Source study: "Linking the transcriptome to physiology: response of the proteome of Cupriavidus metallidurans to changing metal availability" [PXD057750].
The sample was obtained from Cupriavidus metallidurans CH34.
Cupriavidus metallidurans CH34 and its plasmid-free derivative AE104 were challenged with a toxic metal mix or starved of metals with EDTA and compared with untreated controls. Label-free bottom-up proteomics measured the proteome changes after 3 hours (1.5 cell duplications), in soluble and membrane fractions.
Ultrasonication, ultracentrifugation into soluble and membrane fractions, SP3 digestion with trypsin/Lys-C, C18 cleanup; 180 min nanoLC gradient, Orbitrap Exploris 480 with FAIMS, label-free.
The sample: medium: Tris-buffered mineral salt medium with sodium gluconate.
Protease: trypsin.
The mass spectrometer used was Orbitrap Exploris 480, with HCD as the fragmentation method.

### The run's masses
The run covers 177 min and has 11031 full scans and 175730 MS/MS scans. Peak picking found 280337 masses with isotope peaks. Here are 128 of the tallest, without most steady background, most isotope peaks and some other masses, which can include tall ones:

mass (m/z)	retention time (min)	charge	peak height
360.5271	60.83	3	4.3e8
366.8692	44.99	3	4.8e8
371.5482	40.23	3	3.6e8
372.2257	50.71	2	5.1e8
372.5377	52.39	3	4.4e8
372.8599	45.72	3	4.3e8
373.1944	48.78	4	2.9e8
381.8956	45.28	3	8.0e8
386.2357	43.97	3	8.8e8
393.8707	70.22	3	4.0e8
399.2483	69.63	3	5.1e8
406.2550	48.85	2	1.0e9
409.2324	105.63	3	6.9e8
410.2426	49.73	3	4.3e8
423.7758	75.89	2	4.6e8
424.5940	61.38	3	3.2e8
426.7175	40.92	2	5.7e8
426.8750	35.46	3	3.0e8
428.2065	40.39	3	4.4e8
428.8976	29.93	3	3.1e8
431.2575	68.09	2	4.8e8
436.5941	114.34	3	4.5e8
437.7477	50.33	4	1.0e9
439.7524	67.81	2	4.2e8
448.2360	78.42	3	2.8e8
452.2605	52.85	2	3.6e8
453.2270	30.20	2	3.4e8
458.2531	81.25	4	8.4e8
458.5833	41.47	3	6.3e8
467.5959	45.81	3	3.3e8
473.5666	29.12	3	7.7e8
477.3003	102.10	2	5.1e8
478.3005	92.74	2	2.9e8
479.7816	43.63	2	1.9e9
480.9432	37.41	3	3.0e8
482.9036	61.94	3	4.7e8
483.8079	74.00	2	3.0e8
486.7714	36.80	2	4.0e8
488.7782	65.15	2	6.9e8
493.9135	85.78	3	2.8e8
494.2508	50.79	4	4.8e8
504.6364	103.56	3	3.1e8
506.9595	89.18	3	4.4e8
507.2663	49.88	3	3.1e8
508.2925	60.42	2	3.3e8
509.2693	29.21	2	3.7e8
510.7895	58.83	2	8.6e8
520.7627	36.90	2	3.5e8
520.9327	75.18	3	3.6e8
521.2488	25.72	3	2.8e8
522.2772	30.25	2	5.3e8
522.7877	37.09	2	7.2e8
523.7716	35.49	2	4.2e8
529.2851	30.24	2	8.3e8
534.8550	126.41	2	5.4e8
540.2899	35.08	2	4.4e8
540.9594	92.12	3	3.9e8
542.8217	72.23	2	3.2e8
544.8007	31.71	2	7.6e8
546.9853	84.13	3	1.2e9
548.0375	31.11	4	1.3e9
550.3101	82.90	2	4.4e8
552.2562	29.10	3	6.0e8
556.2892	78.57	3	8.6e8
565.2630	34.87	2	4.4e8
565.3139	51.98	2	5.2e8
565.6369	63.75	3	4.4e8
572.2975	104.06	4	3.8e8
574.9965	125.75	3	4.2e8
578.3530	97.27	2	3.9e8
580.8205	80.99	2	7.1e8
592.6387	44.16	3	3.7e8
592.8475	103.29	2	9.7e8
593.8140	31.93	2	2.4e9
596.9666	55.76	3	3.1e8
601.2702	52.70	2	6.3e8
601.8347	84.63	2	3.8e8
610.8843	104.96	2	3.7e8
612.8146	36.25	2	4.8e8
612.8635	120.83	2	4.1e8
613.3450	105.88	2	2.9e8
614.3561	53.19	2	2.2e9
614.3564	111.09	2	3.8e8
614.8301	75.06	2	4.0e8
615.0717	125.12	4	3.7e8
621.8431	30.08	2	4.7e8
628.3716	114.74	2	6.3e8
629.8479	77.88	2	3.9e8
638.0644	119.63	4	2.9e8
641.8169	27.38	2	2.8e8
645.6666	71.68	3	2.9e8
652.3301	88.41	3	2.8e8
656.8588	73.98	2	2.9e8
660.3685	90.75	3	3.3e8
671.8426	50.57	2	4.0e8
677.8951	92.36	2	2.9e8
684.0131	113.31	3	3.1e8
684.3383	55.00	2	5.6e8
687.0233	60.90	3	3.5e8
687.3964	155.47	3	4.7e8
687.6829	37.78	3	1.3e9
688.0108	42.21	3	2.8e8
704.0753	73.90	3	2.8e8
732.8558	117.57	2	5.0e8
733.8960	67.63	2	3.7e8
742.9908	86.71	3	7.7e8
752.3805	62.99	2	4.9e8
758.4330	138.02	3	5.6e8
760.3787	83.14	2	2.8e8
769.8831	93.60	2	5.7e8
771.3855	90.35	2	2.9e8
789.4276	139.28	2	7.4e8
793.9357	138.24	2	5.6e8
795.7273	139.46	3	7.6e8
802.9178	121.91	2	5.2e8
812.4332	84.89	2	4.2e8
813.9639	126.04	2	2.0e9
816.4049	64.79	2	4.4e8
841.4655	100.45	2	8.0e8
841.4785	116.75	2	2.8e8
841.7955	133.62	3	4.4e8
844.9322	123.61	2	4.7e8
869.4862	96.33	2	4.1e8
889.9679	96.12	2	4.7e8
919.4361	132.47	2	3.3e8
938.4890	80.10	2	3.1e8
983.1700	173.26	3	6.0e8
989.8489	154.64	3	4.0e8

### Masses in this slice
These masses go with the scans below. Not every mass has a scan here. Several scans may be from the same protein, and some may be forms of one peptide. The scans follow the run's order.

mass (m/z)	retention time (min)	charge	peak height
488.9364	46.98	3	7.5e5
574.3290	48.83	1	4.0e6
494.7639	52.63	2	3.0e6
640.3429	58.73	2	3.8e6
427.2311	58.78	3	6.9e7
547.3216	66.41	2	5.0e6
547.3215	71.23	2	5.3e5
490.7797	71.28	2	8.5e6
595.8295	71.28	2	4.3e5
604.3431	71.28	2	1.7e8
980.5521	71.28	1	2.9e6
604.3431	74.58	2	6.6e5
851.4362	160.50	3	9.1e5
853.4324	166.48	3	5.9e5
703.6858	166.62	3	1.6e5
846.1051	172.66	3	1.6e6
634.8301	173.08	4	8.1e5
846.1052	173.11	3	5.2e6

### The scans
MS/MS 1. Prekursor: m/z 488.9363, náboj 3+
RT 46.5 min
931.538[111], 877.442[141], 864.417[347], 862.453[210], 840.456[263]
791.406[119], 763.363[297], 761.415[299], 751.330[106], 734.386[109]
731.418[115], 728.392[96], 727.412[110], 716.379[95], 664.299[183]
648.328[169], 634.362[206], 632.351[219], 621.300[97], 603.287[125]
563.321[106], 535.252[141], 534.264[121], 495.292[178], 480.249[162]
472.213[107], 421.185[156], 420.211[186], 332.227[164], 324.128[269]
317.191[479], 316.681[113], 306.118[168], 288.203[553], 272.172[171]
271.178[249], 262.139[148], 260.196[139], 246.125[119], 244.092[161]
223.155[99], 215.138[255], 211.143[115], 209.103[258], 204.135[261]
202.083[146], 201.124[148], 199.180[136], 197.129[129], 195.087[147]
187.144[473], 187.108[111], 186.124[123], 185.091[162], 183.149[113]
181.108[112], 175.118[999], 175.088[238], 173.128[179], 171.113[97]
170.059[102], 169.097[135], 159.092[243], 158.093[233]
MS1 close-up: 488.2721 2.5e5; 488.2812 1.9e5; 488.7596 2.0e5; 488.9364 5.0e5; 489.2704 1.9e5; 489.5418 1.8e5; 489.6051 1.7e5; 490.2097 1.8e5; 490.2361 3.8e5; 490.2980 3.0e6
ID: HADPLSLVHYKK[Carbamidomethyl]
Confidence in the match: 70%
Labelled peaks: y1 (204.135) | y2 (332.227) | y3 (495.292) | y4 (632.351) | y4 2+ (316.681) | y5 (731.418) | y7 (931.538) | b2 (209.103) | b3 (324.128) | b4 (421.185) | b5 (534.264) | b6 (621.300) | b7 (734.386) | y1-H2O (186.124) | y1-NH3 (187.108) | b3-H2O (306.118) | b6-H2O (603.287) | b7-H2O (716.379) | a2 (181.108)

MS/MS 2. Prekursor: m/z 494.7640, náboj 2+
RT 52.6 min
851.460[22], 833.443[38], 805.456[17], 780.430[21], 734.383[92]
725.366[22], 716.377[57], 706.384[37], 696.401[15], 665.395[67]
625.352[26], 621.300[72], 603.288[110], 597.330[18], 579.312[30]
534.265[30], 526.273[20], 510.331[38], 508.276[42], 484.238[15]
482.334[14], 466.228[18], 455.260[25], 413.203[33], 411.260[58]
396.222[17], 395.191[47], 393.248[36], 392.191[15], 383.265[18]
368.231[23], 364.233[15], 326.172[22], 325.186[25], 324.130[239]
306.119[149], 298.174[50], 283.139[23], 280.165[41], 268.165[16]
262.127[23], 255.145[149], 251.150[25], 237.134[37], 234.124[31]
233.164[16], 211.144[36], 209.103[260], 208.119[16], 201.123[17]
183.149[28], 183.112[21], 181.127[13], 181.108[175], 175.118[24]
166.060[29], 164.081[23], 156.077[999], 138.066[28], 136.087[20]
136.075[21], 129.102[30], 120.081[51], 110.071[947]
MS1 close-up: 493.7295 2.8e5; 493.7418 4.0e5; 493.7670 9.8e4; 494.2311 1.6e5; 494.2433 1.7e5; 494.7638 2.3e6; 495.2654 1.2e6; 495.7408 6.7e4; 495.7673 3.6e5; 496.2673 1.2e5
ID: HADPLSLVH
Confidence in the match: 99%
Labelled peaks: y1 (156.077) | y2 (255.145) | y3 (368.231) | y4 (455.260) | y6 (665.395) | y7 (780.430) | y8 (851.460) | b2 (209.103) | b3 (324.130) | b5 (534.265) | b6 (621.300) | b7 (734.383) | b8 (833.443) | y1-H2O (138.066) | y2-H2O (237.134) | b3-H2O (306.119) | b6-H2O (603.288) | b7-H2O (716.377) | a2 (181.108) | a7 (706.384) | a8 (805.456) | internal LS-H2O (183.112) | internal PL-CO (183.149) | internal LS (201.123) | internal PL (211.144) | internal PLS-H2O (280.165) | internal PLS (298.174) | internal DPL (326.172) | internal PLSL (411.260) | internal DPLS (413.203) | internal PLSLV (510.331) | imm(H) (110.071)

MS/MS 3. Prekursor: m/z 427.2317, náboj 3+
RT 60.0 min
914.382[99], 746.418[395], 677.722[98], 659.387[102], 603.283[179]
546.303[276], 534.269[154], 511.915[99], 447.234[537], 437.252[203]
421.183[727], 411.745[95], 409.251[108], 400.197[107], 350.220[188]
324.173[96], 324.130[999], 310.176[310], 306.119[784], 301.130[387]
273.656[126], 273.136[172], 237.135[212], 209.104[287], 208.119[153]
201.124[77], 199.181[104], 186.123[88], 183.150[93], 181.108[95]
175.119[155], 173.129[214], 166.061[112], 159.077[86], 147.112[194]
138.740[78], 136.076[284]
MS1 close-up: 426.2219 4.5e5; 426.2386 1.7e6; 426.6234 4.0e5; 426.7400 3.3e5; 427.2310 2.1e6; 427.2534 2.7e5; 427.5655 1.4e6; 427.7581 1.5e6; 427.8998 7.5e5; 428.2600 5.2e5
Relative to scan 2, the neutral mass is about 291.16 Da heavier. Shared peaks include that scan's b2, b3 and b5. Shifted by that mass: that scan's y1 to 447.234 (y3 here), y2 to 546.303 (y4 here), y3 to 659.387 (y5 here), y4 to 746.418 (y6 here).
ID: HADPLSLVHYK
Confidence in the match: 99%
Labelled peaks: y1 (147.112) | y2 (310.176) | y3 (447.234) | y4 (546.303) | y4 2+ (273.656) | y5 (659.387) | y6 (746.418) | b2 (209.104) | b3 (324.130) | b4 (421.183) | b5 (534.269) | b3-H2O (306.119) | b6-H2O (603.283) | a2 (181.108) | internal LS-CO (173.129) | internal LS (201.124) | internal VH (237.135) | internal HY-CO (273.136) | internal HY (301.130) | internal LVH (350.220) | internal VHY (400.197) | internal SLVH (437.252) | imm(Y) (136.076)

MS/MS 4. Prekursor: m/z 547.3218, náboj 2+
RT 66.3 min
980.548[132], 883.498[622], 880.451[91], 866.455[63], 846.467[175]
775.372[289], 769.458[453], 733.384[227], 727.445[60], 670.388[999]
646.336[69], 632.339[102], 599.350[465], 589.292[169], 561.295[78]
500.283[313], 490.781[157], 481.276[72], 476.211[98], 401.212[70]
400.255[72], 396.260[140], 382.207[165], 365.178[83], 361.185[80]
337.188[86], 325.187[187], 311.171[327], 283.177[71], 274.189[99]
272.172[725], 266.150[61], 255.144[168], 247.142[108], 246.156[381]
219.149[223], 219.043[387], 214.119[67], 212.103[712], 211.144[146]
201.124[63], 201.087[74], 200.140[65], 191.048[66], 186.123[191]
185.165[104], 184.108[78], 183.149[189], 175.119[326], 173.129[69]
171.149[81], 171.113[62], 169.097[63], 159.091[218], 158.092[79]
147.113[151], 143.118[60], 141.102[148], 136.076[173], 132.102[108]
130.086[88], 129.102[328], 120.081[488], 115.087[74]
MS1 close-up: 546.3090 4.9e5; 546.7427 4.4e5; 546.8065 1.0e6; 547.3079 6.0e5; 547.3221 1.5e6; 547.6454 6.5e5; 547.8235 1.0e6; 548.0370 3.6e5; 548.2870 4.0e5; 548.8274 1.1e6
ID: LPNVAVVEPR
Confidence in the match: 99%
Labelled peaks: y1 (175.119) | y2 (272.172) | y3 (401.212) | y4 (500.283) | y5 (599.350) | y6 (670.388) | y7 (769.458) | y8 (883.498) | y9 (980.548) | y9 2+ (490.781) | b2 (211.144) | b3 (325.187) | y1-NH3 (158.092) | y2-NH3 (255.144) | a2 (183.149) | internal VA-CO (143.118) | internal VA (171.113) | internal PN-CO (184.108) | internal NV-CO (186.123) | internal PN (212.103) | internal NV (214.119) | internal PNV (311.171) | internal PNVA (382.207) | internal PNVAV (481.276)

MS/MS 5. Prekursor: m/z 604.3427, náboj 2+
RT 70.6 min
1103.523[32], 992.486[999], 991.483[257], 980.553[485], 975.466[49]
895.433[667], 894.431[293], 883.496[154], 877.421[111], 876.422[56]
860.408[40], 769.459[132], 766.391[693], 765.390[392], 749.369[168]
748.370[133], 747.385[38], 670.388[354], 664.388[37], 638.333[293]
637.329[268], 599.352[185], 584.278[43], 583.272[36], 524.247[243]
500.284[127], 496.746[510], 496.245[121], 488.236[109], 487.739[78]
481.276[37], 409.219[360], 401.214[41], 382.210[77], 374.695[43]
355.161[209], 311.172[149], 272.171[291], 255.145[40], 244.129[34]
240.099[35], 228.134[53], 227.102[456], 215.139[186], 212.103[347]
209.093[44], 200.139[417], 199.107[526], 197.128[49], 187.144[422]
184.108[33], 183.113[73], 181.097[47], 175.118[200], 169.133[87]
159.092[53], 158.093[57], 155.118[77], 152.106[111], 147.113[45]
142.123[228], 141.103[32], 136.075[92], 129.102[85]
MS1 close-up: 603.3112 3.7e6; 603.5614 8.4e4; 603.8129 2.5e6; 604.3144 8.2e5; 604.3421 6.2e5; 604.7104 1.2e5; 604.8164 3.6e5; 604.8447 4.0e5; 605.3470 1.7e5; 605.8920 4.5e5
Relative to scan 4, the neutral mass is about 114.04 Da heavier. Recurring here: that scan's y2, y3, y4, y5, y6, y7, y8 and y9.
ID: NLPNVAVVEPR
Confidence in the match: 99%
Labelled peaks: y1 (175.118) | y2 (272.171) | y3 (401.214) | y4 (500.284) | y5 (599.352) | y6 (670.388) | y7 (769.459) | y8 (883.496) | y9 (980.553) | b2 (228.134) | y1-NH3 (158.093) | y2-NH3 (255.145) | a2 (200.139) | internal PNV (311.172) | internal PNVA (382.210) | internal PNVAV (481.276)
Apparently also in the isolation window: LTPEQLDSFR/2 at m/z 603.31, with b2 (215.139) | y3 (409.219) | y4 (524.247) | y5 (637.329) | y6 (765.390) | y7 (894.431) | y8 (991.483)

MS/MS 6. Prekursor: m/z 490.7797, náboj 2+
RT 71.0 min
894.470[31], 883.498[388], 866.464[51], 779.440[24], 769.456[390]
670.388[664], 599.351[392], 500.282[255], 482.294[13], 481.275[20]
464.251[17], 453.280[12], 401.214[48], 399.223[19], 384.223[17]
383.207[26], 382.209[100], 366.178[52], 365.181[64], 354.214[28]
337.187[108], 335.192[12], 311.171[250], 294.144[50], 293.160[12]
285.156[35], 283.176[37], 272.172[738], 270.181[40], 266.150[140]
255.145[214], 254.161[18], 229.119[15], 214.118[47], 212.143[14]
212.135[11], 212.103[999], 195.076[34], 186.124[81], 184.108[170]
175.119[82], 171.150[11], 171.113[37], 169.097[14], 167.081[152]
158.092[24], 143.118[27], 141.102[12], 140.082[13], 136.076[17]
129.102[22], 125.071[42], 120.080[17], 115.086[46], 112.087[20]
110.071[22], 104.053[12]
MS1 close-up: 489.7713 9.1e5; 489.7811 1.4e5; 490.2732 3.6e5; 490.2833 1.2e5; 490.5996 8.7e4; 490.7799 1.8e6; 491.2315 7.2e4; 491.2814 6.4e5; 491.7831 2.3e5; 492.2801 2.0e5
Relative to scan 4, the neutral mass is about 113.08 Da lighter. Shared peaks include scan 4's y1, y2, y3, y4, y5, y6, y7 and y8. Moved by the same mass: that scan's b3 to 212.103 (b2 here).
ID: PNVAVVEPR
Confidence in the match: 99%
Labelled peaks: y1 (175.119) | y2 (272.172) | y3 (401.214) | y4 (500.282) | y5 (599.351) | y6 (670.388) | y7 (769.456) | y8 (883.498) | b2 (212.103) | b3 (311.171) | b4 (382.209) | b5 (481.275) | y1-NH3 (158.092) | y2-H2O (254.161) | y2-NH3 (255.145) | y3-H2O (383.207) | y8-NH3 (866.464) | b2-NH3 (195.076) | b3-H2O (293.160) | b3-NH3 (294.144) | b4-NH3 (365.181) | b5-NH3 (464.251) | a2 (184.108) | a3 (283.176) | a4 (354.214) | a5 (453.280) | internal VA-CO (143.118) | internal VA (171.113) | internal NV-CO (186.124) | internal NV (214.118) | internal VE (229.119) | internal VAV (270.181) | internal NVA (285.156) | internal NVAV (384.223) | internal AVVE (399.223) | imm(R-NH3) (112.087)

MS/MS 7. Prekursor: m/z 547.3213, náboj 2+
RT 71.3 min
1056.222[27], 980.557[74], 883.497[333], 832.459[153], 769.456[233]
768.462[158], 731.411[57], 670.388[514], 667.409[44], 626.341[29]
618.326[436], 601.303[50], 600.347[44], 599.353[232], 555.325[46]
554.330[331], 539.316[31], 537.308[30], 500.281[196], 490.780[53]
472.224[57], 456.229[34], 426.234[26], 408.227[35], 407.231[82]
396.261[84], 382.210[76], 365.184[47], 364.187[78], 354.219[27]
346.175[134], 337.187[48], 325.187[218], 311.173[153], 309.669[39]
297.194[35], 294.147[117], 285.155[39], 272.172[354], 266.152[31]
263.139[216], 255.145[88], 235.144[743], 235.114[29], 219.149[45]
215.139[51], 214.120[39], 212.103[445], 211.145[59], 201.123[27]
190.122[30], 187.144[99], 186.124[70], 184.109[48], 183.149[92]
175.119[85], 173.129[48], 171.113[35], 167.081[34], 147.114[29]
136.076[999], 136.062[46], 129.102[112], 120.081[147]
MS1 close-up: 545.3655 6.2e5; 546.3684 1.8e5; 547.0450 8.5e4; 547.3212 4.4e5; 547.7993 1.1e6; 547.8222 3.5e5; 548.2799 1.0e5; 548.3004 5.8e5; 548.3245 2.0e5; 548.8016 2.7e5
Same precursor as scan 4, but 5 min later. The peaks in common include that scan's y2, y4, y5, y6, y7, y8, y9 and y9 2+.
ID: LPNVAVVEPR
Confidence in the match: 99%
Labelled peaks: y1 (175.119) | y2 (272.172) | y4 (500.281) | y5 (599.353) | y6 (670.388) | y7 (769.456) | y8 (883.497) | y9 (980.557) | y9 2+ (490.780) | b2 (211.145) | b3 (325.187) | y2-NH3 (255.145) | b4-NH3 (407.231) | a2 (183.149) | a3 (297.194) | internal NVA (285.155) | internal PNV (311.173) | internal PNVA (382.210)

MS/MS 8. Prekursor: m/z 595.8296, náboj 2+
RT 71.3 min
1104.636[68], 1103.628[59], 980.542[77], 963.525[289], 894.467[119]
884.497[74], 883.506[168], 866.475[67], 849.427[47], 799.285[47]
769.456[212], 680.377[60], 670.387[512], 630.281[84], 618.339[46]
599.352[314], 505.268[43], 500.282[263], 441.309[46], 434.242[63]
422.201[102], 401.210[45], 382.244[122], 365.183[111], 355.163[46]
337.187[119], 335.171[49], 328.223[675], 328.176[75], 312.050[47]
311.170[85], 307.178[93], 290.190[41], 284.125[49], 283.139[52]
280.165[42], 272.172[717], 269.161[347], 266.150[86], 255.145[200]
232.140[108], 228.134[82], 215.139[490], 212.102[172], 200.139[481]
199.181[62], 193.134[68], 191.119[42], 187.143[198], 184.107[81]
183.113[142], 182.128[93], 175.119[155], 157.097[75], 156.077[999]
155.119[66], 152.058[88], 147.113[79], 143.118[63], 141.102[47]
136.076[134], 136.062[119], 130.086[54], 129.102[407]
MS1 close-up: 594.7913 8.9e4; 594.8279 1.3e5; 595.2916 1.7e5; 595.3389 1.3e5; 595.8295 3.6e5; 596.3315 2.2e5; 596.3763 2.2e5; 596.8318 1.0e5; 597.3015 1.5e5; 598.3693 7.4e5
ID: NLPN[Ammonia-loss]VAVVEPR
Confidence in the match: 45%
Close rivals: N[Ammonia-loss]LPNVAVVEPR (25%)
Labelled peaks, taking the likeliest candidate: y1 (175.119) | y2 (272.172) | y3 (401.210) | y4 (500.282) | y5 (599.352) | y6 (670.387) | y7 (769.456) | y8 (866.475) | y9 (963.525) | b2 (228.134) | b4 (422.201) | y2-NH3 (255.145) | b3-H2O (307.178) | a2 (200.139) | internal PN[Ammonia-loss]VA (365.183)

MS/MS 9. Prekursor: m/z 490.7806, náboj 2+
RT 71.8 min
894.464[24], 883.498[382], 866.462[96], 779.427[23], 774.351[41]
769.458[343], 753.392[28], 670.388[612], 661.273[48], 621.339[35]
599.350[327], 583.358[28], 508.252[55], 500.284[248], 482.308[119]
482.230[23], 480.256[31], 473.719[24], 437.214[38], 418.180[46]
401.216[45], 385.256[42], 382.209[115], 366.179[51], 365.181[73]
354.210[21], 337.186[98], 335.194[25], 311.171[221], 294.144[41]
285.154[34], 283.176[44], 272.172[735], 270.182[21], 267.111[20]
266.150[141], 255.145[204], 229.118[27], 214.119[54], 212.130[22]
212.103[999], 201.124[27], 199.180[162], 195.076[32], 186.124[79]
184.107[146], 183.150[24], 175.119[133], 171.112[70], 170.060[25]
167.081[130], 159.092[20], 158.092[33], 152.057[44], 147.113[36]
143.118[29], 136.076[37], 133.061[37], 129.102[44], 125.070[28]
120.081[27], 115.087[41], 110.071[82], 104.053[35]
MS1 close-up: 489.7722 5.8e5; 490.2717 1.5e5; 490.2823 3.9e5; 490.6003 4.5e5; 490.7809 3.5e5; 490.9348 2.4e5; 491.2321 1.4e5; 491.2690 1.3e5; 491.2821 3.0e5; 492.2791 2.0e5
The same precursor as scan 6. Shared peaks include that scan's y1, y2, y3, y4, y5, y6, y7 and y8.
ID: PNVAVVEPR
Confidence in the match: 99%
Labelled peaks: y1 (175.119) | y2 (272.172) | y3 (401.216) | y4 (500.284) | y5 (599.350) | y6 (670.388) | y7 (769.458) | y8 (883.498) | b2 (212.103) | b3 (311.171) | b4 (382.209) | y1-NH3 (158.092) | y2-NH3 (255.145) | b2-NH3 (195.076) | b3-NH3 (294.144) | b4-NH3 (365.181) | a2 (184.107) | a3 (283.176) | internal VA-CO (143.118) | internal VA (171.112) | internal NV-CO (186.124) | internal VE-CO (201.124) | internal NV (214.119) | internal VE (229.118) | internal VAV (270.182) | internal NVA (285.154)

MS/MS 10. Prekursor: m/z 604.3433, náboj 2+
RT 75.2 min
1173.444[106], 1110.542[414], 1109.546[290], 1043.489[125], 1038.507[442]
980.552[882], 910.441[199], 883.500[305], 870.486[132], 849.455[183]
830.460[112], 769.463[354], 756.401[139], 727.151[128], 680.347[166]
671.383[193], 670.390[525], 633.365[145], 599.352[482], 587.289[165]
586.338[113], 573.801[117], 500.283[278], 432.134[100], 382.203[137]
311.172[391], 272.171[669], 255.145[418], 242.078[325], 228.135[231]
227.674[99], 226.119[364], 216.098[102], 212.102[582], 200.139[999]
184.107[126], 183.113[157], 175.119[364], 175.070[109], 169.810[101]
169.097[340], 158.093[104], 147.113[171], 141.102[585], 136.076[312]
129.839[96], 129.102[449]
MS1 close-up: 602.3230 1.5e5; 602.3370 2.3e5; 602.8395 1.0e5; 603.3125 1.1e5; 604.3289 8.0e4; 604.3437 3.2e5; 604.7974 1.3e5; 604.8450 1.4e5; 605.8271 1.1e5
Same precursor as scan 5, but 5 min later. Recurring here: that scan's y1, y2, y4, y5, y6, y7, y8 and y9.
ID: NLPNVAVVEPR
Confidence in the match: 99%
Labelled peaks: y1 (175.119) | y2 (272.171) | y4 (500.283) | y5 (599.352) | y6 (670.390) | y7 (769.463) | y8 (883.500) | y9 (980.552) | b2 (228.135) | y1-NH3 (158.093) | y2-NH3 (255.145) | a2 (200.139) | internal PN-CO (184.107) | internal PN (212.102) | internal PNV (311.172)

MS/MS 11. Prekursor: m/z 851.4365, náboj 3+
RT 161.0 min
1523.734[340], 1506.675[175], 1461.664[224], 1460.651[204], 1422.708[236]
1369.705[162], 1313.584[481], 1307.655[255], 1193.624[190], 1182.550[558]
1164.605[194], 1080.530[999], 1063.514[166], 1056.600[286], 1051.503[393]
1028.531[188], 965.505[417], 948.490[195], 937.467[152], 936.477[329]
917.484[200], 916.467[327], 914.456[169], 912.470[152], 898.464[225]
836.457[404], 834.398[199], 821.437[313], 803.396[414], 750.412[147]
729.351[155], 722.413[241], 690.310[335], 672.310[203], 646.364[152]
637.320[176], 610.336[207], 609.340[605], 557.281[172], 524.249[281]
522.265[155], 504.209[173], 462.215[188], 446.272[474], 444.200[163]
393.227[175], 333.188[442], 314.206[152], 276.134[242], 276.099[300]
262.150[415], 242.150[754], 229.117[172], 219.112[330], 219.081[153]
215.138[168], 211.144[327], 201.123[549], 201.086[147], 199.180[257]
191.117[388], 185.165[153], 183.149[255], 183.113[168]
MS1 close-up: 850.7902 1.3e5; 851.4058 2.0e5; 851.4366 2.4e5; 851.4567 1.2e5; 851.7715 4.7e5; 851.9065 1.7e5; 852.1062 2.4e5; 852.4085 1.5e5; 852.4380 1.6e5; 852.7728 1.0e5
ID: AM[Oxidation]GLDSVLIITDNLDENLYLASR
Confidence in the match: 99%
Labelled peaks: y2 (262.150) | y3 (333.188) | y4 (446.272) | y5 (609.340) | y6 (722.413) | y7 (836.457) | y8 (965.505) | y9 (1080.530) | y10 (1193.624) | y11 (1307.655) | y12 (1422.708) | y13 (1523.734) | b2 (219.081) | b3 (276.099) | b5 (504.209) | b7 (690.310) | b8 (803.396) | b9 (916.467) | y8-NH3 (948.490) | y9-NH3 (1063.514) | b7-H2O (672.310) | b9-H2O (898.464) | internal LD-CO (201.123) | internal IT (215.138) | internal LD (229.117)

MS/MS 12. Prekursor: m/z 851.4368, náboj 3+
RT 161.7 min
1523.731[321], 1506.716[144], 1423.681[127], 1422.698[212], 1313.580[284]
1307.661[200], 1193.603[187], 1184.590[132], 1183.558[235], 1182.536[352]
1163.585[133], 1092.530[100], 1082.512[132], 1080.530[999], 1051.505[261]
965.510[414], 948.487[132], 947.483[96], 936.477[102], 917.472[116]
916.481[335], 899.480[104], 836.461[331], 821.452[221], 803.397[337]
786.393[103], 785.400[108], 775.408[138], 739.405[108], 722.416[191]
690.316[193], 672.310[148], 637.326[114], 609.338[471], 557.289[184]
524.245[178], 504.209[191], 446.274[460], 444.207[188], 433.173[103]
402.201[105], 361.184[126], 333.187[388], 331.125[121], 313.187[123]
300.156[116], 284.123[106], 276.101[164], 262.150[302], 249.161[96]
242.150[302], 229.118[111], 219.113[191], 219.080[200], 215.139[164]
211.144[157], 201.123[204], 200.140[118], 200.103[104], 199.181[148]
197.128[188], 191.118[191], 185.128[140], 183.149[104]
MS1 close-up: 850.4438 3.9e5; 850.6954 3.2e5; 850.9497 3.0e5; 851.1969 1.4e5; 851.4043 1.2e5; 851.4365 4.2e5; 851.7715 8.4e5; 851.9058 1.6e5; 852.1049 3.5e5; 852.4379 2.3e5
The same precursor as scan 11. Shared peaks include that scan's y6, y7, y8, y9, y10, y11, y12 and y13.
ID: AM[Oxidation]GLDSVLIITDNLDENLYLASR
Confidence in the match: 99%
Labelled peaks: y2 (262.150) | y3 (333.187) | y4 (446.274) | y5 (609.338) | y6 (722.416) | y7 (836.461) | y8 (965.510) | y9 (1080.530) | y10 (1193.603) | y11 (1307.661) | y12 (1422.698) | y13 (1523.731) | b2 (219.080) | b3 (276.101) | b5 (504.209) | b7 (690.316) | b8 (803.397) | b9 (916.481) | y8-H2O (947.483) | y8-NH3 (948.487) | y13-NH3 (1506.716) | b7-H2O (672.310) | internal LA (185.128) | internal IT-H2O (197.128) | internal LD-CO (201.123) | internal IT (215.139) | internal LD (229.118) | internal TDN (331.125) | internal M[Oxidation]GLD (433.173) | internal ITDN (444.207)

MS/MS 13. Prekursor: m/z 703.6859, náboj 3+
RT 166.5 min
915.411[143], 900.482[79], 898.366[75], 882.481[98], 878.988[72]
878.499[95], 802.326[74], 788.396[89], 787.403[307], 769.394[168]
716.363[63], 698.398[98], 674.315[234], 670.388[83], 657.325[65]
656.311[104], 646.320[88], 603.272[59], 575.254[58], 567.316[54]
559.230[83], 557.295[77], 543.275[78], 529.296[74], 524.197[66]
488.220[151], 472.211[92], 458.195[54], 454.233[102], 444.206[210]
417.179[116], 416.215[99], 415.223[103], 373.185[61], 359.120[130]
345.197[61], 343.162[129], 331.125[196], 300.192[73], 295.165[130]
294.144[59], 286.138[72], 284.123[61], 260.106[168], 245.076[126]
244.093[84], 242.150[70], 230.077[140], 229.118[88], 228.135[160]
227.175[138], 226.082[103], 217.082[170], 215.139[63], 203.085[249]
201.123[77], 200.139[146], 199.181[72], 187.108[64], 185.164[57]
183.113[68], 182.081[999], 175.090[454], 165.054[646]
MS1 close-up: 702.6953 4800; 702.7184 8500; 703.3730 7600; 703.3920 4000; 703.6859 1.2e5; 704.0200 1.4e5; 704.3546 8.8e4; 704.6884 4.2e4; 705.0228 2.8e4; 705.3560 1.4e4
ID: AMGLDSVLIITDNLDENLY
Confidence in the match: 99%
Labelled peaks: y1 (182.081) | y2 (295.165) | b2 (203.085) | b3 (260.106) | b4 (373.185) | b5 (488.220) | b6 (575.254) | b7 (674.315) | b8 (787.403) | b9 (900.482) | b7-H2O (656.311) | b8-H2O (769.394) | b9-H2O (882.481) | a2 (175.090) | a4 (345.197) | a7 (646.320) | internal GLD (286.138) | internal SVL (300.192) | internal TDN (331.125) | internal DNL (343.162) | internal DEN (359.120) | internal MGLD (417.179) | internal ITDN (444.206)

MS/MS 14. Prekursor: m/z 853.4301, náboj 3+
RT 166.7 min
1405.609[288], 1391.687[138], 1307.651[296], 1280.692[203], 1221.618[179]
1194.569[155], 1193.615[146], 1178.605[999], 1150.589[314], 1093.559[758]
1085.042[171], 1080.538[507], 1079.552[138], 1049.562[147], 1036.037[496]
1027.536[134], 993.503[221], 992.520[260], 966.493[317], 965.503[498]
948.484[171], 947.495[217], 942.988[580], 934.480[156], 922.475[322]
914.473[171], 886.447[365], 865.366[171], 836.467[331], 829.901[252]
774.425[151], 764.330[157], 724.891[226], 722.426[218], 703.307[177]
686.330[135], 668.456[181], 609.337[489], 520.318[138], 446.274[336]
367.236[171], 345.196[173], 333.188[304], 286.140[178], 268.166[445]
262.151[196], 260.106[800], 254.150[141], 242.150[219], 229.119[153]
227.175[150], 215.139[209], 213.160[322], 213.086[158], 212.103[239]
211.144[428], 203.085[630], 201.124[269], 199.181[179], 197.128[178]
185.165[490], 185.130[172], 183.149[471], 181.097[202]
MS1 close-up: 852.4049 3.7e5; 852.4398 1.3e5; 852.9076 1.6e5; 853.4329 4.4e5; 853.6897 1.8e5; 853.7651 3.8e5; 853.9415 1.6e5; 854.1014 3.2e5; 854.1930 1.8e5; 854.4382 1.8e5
Relative to scan 12, the neutral mass is about 5.98 Da heavier. Shared peaks include that scan's y4, y5, y6, y7, y8, y9, y10 and y11.
ID: AMGLDSVLIITDNLDENLYLASR plus a sodium ion in place of a proton (+21.982 Da), site not determined
Confidence in the match: 90%
Labelled peaks: y2 (262.151) | y3 (333.188) | y4 (446.274) | y5 (609.337) | y6 (722.426) | y7 (836.467) | y8 (965.503) | y9 (1080.538) | y10 (1193.615) | y11 (1307.651) | y14 2+ (829.901) | y15 2+ (886.447) | y16 2+ (942.988) | y17 2+ (992.520) | y18 2+ (1036.037) | y19 2+ (1093.559) | y21 2+ (1178.605) | b2 (203.085) | b3 (260.106) | y8-H2O (947.495) | y8-NH3 (948.484) | y16-NH3 2+ (934.480) | y18-NH3 2+ (1027.536) | y19-NH3 2+ (1085.042) | internal LA (185.130) | internal VL-CO (185.165) | internal IT-H2O (197.128) | internal LI-CO (199.181) | internal LD-CO (201.124) | internal VL (213.160) | internal IT (215.139) | internal LI (227.175) | internal LD (229.119) | internal GLD (286.140)

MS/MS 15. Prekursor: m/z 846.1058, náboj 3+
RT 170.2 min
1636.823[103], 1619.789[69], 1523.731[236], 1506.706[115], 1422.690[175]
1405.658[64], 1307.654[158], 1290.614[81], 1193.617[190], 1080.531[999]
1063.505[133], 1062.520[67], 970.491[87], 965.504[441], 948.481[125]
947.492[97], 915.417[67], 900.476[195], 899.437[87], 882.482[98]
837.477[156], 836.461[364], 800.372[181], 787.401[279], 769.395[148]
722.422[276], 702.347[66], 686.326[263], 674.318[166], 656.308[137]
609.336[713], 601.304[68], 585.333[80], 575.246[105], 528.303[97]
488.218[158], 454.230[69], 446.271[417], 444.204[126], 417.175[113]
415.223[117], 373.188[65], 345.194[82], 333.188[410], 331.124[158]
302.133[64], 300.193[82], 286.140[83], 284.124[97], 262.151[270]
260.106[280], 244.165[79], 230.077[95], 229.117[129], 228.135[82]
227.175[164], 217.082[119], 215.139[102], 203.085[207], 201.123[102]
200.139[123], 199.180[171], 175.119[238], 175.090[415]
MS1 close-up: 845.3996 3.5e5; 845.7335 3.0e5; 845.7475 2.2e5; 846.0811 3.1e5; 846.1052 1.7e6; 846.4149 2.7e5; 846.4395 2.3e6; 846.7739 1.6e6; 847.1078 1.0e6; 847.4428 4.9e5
Relative to scan 11, this peptide measures about 15.99 Da lighter. Recurring here: that scan's y6, y7, y8, y9, y10, y11, y12 and y13. Shifted by that mass: that scan's b2 to 203.085, b3 to 260.106, b5 to 488.218, b7 to 674.318, b8 to 787.401.
ID: AMGLDSVLIITDNLDENLYLASR
Confidence in the match: 99%
Labelled peaks: y1 (175.119) | y2 (262.151) | y3 (333.188) | y4 (446.271) | y5 (609.336) | y6 (722.422) | y7 (836.461) | y8 (965.504) | y9 (1080.531) | y10 (1193.617) | y11 (1307.654) | y12 (1422.690) | y13 (1523.731) | y14 (1636.823) | b2 (203.085) | b3 (260.106) | b4 (373.188) | b5 (488.218) | b6 (575.246) | b7 (674.318) | b8 (787.401) | y8-H2O (947.492) | y8-NH3 (948.481) | y9-H2O (1062.520) | y9-NH3 (1063.505) | y12-NH3 (1405.658) | y13-NH3 (1506.706) | y14-NH3 (1619.789) | b7-H2O (656.308) | b8-H2O (769.395) | b9-H2O (882.482) | a2 (175.090) | a4 (345.194) | internal LI-CO (199.180) | internal NL-CO (200.139) | internal LD-CO (201.123) | internal IT (215.139) | internal TD (217.082) | internal LI (227.175) | internal NL (228.135) | internal LD (229.117) | internal DN (230.077) | internal DSV-H2O (284.124) | internal GLD (286.140) | internal SVL (300.193) | internal DSV (302.133) | internal TDN (331.124)

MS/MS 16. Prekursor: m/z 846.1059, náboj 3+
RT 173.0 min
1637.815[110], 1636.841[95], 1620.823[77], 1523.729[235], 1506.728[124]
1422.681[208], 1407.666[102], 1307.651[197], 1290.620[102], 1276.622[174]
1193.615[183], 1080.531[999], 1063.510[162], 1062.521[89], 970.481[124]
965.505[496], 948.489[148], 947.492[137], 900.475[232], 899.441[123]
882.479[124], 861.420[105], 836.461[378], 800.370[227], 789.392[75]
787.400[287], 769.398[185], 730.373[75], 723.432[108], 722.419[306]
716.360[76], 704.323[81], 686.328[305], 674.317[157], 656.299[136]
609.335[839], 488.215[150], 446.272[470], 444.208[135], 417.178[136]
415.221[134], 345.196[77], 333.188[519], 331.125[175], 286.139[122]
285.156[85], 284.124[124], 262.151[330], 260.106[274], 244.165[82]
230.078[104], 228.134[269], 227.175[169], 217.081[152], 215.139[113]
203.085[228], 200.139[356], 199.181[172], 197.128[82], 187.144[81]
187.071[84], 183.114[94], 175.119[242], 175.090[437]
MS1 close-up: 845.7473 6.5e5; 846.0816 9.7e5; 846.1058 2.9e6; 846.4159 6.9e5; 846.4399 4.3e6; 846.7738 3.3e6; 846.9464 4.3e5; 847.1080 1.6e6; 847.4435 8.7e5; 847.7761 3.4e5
The same precursor as scan 15, but 3 min later. Shared peaks include that scan's y6, y7, y8, y9, y10, y11, y12 and y13.
ID: AMGLDSVLIITDNLDENLYLASR
Confidence in the match: 99%
Labelled peaks: y1 (175.119) | y2 (262.151) | y3 (333.188) | y4 (446.272) | y5 (609.335) | y6 (722.419) | y7 (836.461) | y8 (965.505) | y9 (1080.531) | y10 (1193.615) | y11 (1307.651) | y12 (1422.681) | y13 (1523.729) | b2 (203.085) | b3 (260.106) | b5 (488.215) | b7 (674.317) | b8 (787.400) | y8-H2O (947.492) | y9-H2O (1062.521) | y9-NH3 (1063.510) | y11-NH3 (1290.620) | b9-H2O (882.479) | a2 (175.090) | internal IT-CO (187.144) | internal IT-H2O (197.128) | internal LI-CO (199.181) | internal NL-CO (200.139) | internal IT (215.139) | internal TD (217.081) | internal LI (227.175) | internal NL (228.134) | internal DN (230.078) | internal GLD (286.139) | internal TDN (331.125) | internal LDSV (415.221) | internal MGLD (417.178) | internal ITDN (444.208) | y8-H2O isotope (948.489)
Apparently also in the isolation window: AAPDGYTIGISTVSTMAVNPAC[Carbamidomethyl]NPK/3 at m/z 845.75, with y2 (244.165) | y6 (686.328) | y7 (800.370) | y8 (899.441) | y9 (970.481)

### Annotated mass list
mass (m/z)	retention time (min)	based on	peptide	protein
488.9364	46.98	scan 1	HADPLSLVHYKK[Carbamidomethyl] (uncertain)	rplD, if the peptide is right
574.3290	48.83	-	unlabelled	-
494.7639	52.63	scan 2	HADPLSLVH	rplD
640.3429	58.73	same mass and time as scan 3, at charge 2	HADPLSLVHYK	rplD
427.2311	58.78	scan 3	HADPLSLVHYK	rplD
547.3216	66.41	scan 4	LPNVAVVEPR	rplD
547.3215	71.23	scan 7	LPNVAVVEPR	rplD
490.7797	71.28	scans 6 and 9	PNVAVVEPR	rplD
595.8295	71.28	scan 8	NLPN[Ammonia-loss]VAVVEPR (only a guess)	rplD, if the peptide is right
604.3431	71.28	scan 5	NLPNVAVVEPR	rplD
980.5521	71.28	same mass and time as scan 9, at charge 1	PNVAVVEPR	rplD
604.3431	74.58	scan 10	NLPNVAVVEPR	rplD
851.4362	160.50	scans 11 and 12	AM[Oxidation]GLDSVLIITDNLDENLYLASR	rplD
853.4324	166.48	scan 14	AMGLDSVLIITDNLDENLYLASR with a sodium ion in place of a proton (+21.982 Da); the site is not settled	rplD
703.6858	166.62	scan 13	AMGLDSVLIITDNLDENLY	rplD
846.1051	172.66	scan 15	AMGLDSVLIITDNLDENLYLASR	rplD
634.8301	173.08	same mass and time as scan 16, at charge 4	AMGLDSVLIITDNLDENLYLASR	rplD
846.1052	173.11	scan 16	AMGLDSVLIITDNLDENLYLASR	rplD

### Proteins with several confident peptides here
- Scans 2, 3, 4, 5, 6, 7, 9, 10, 11, 12, 13, 14, 15 and 16: 7 peptides of Large ribosomal subunit protein uL4 (rplD, Q1LI38). These scans cover residues 145-189 of its 206 residues. Scans 1 and 8 may belong here too.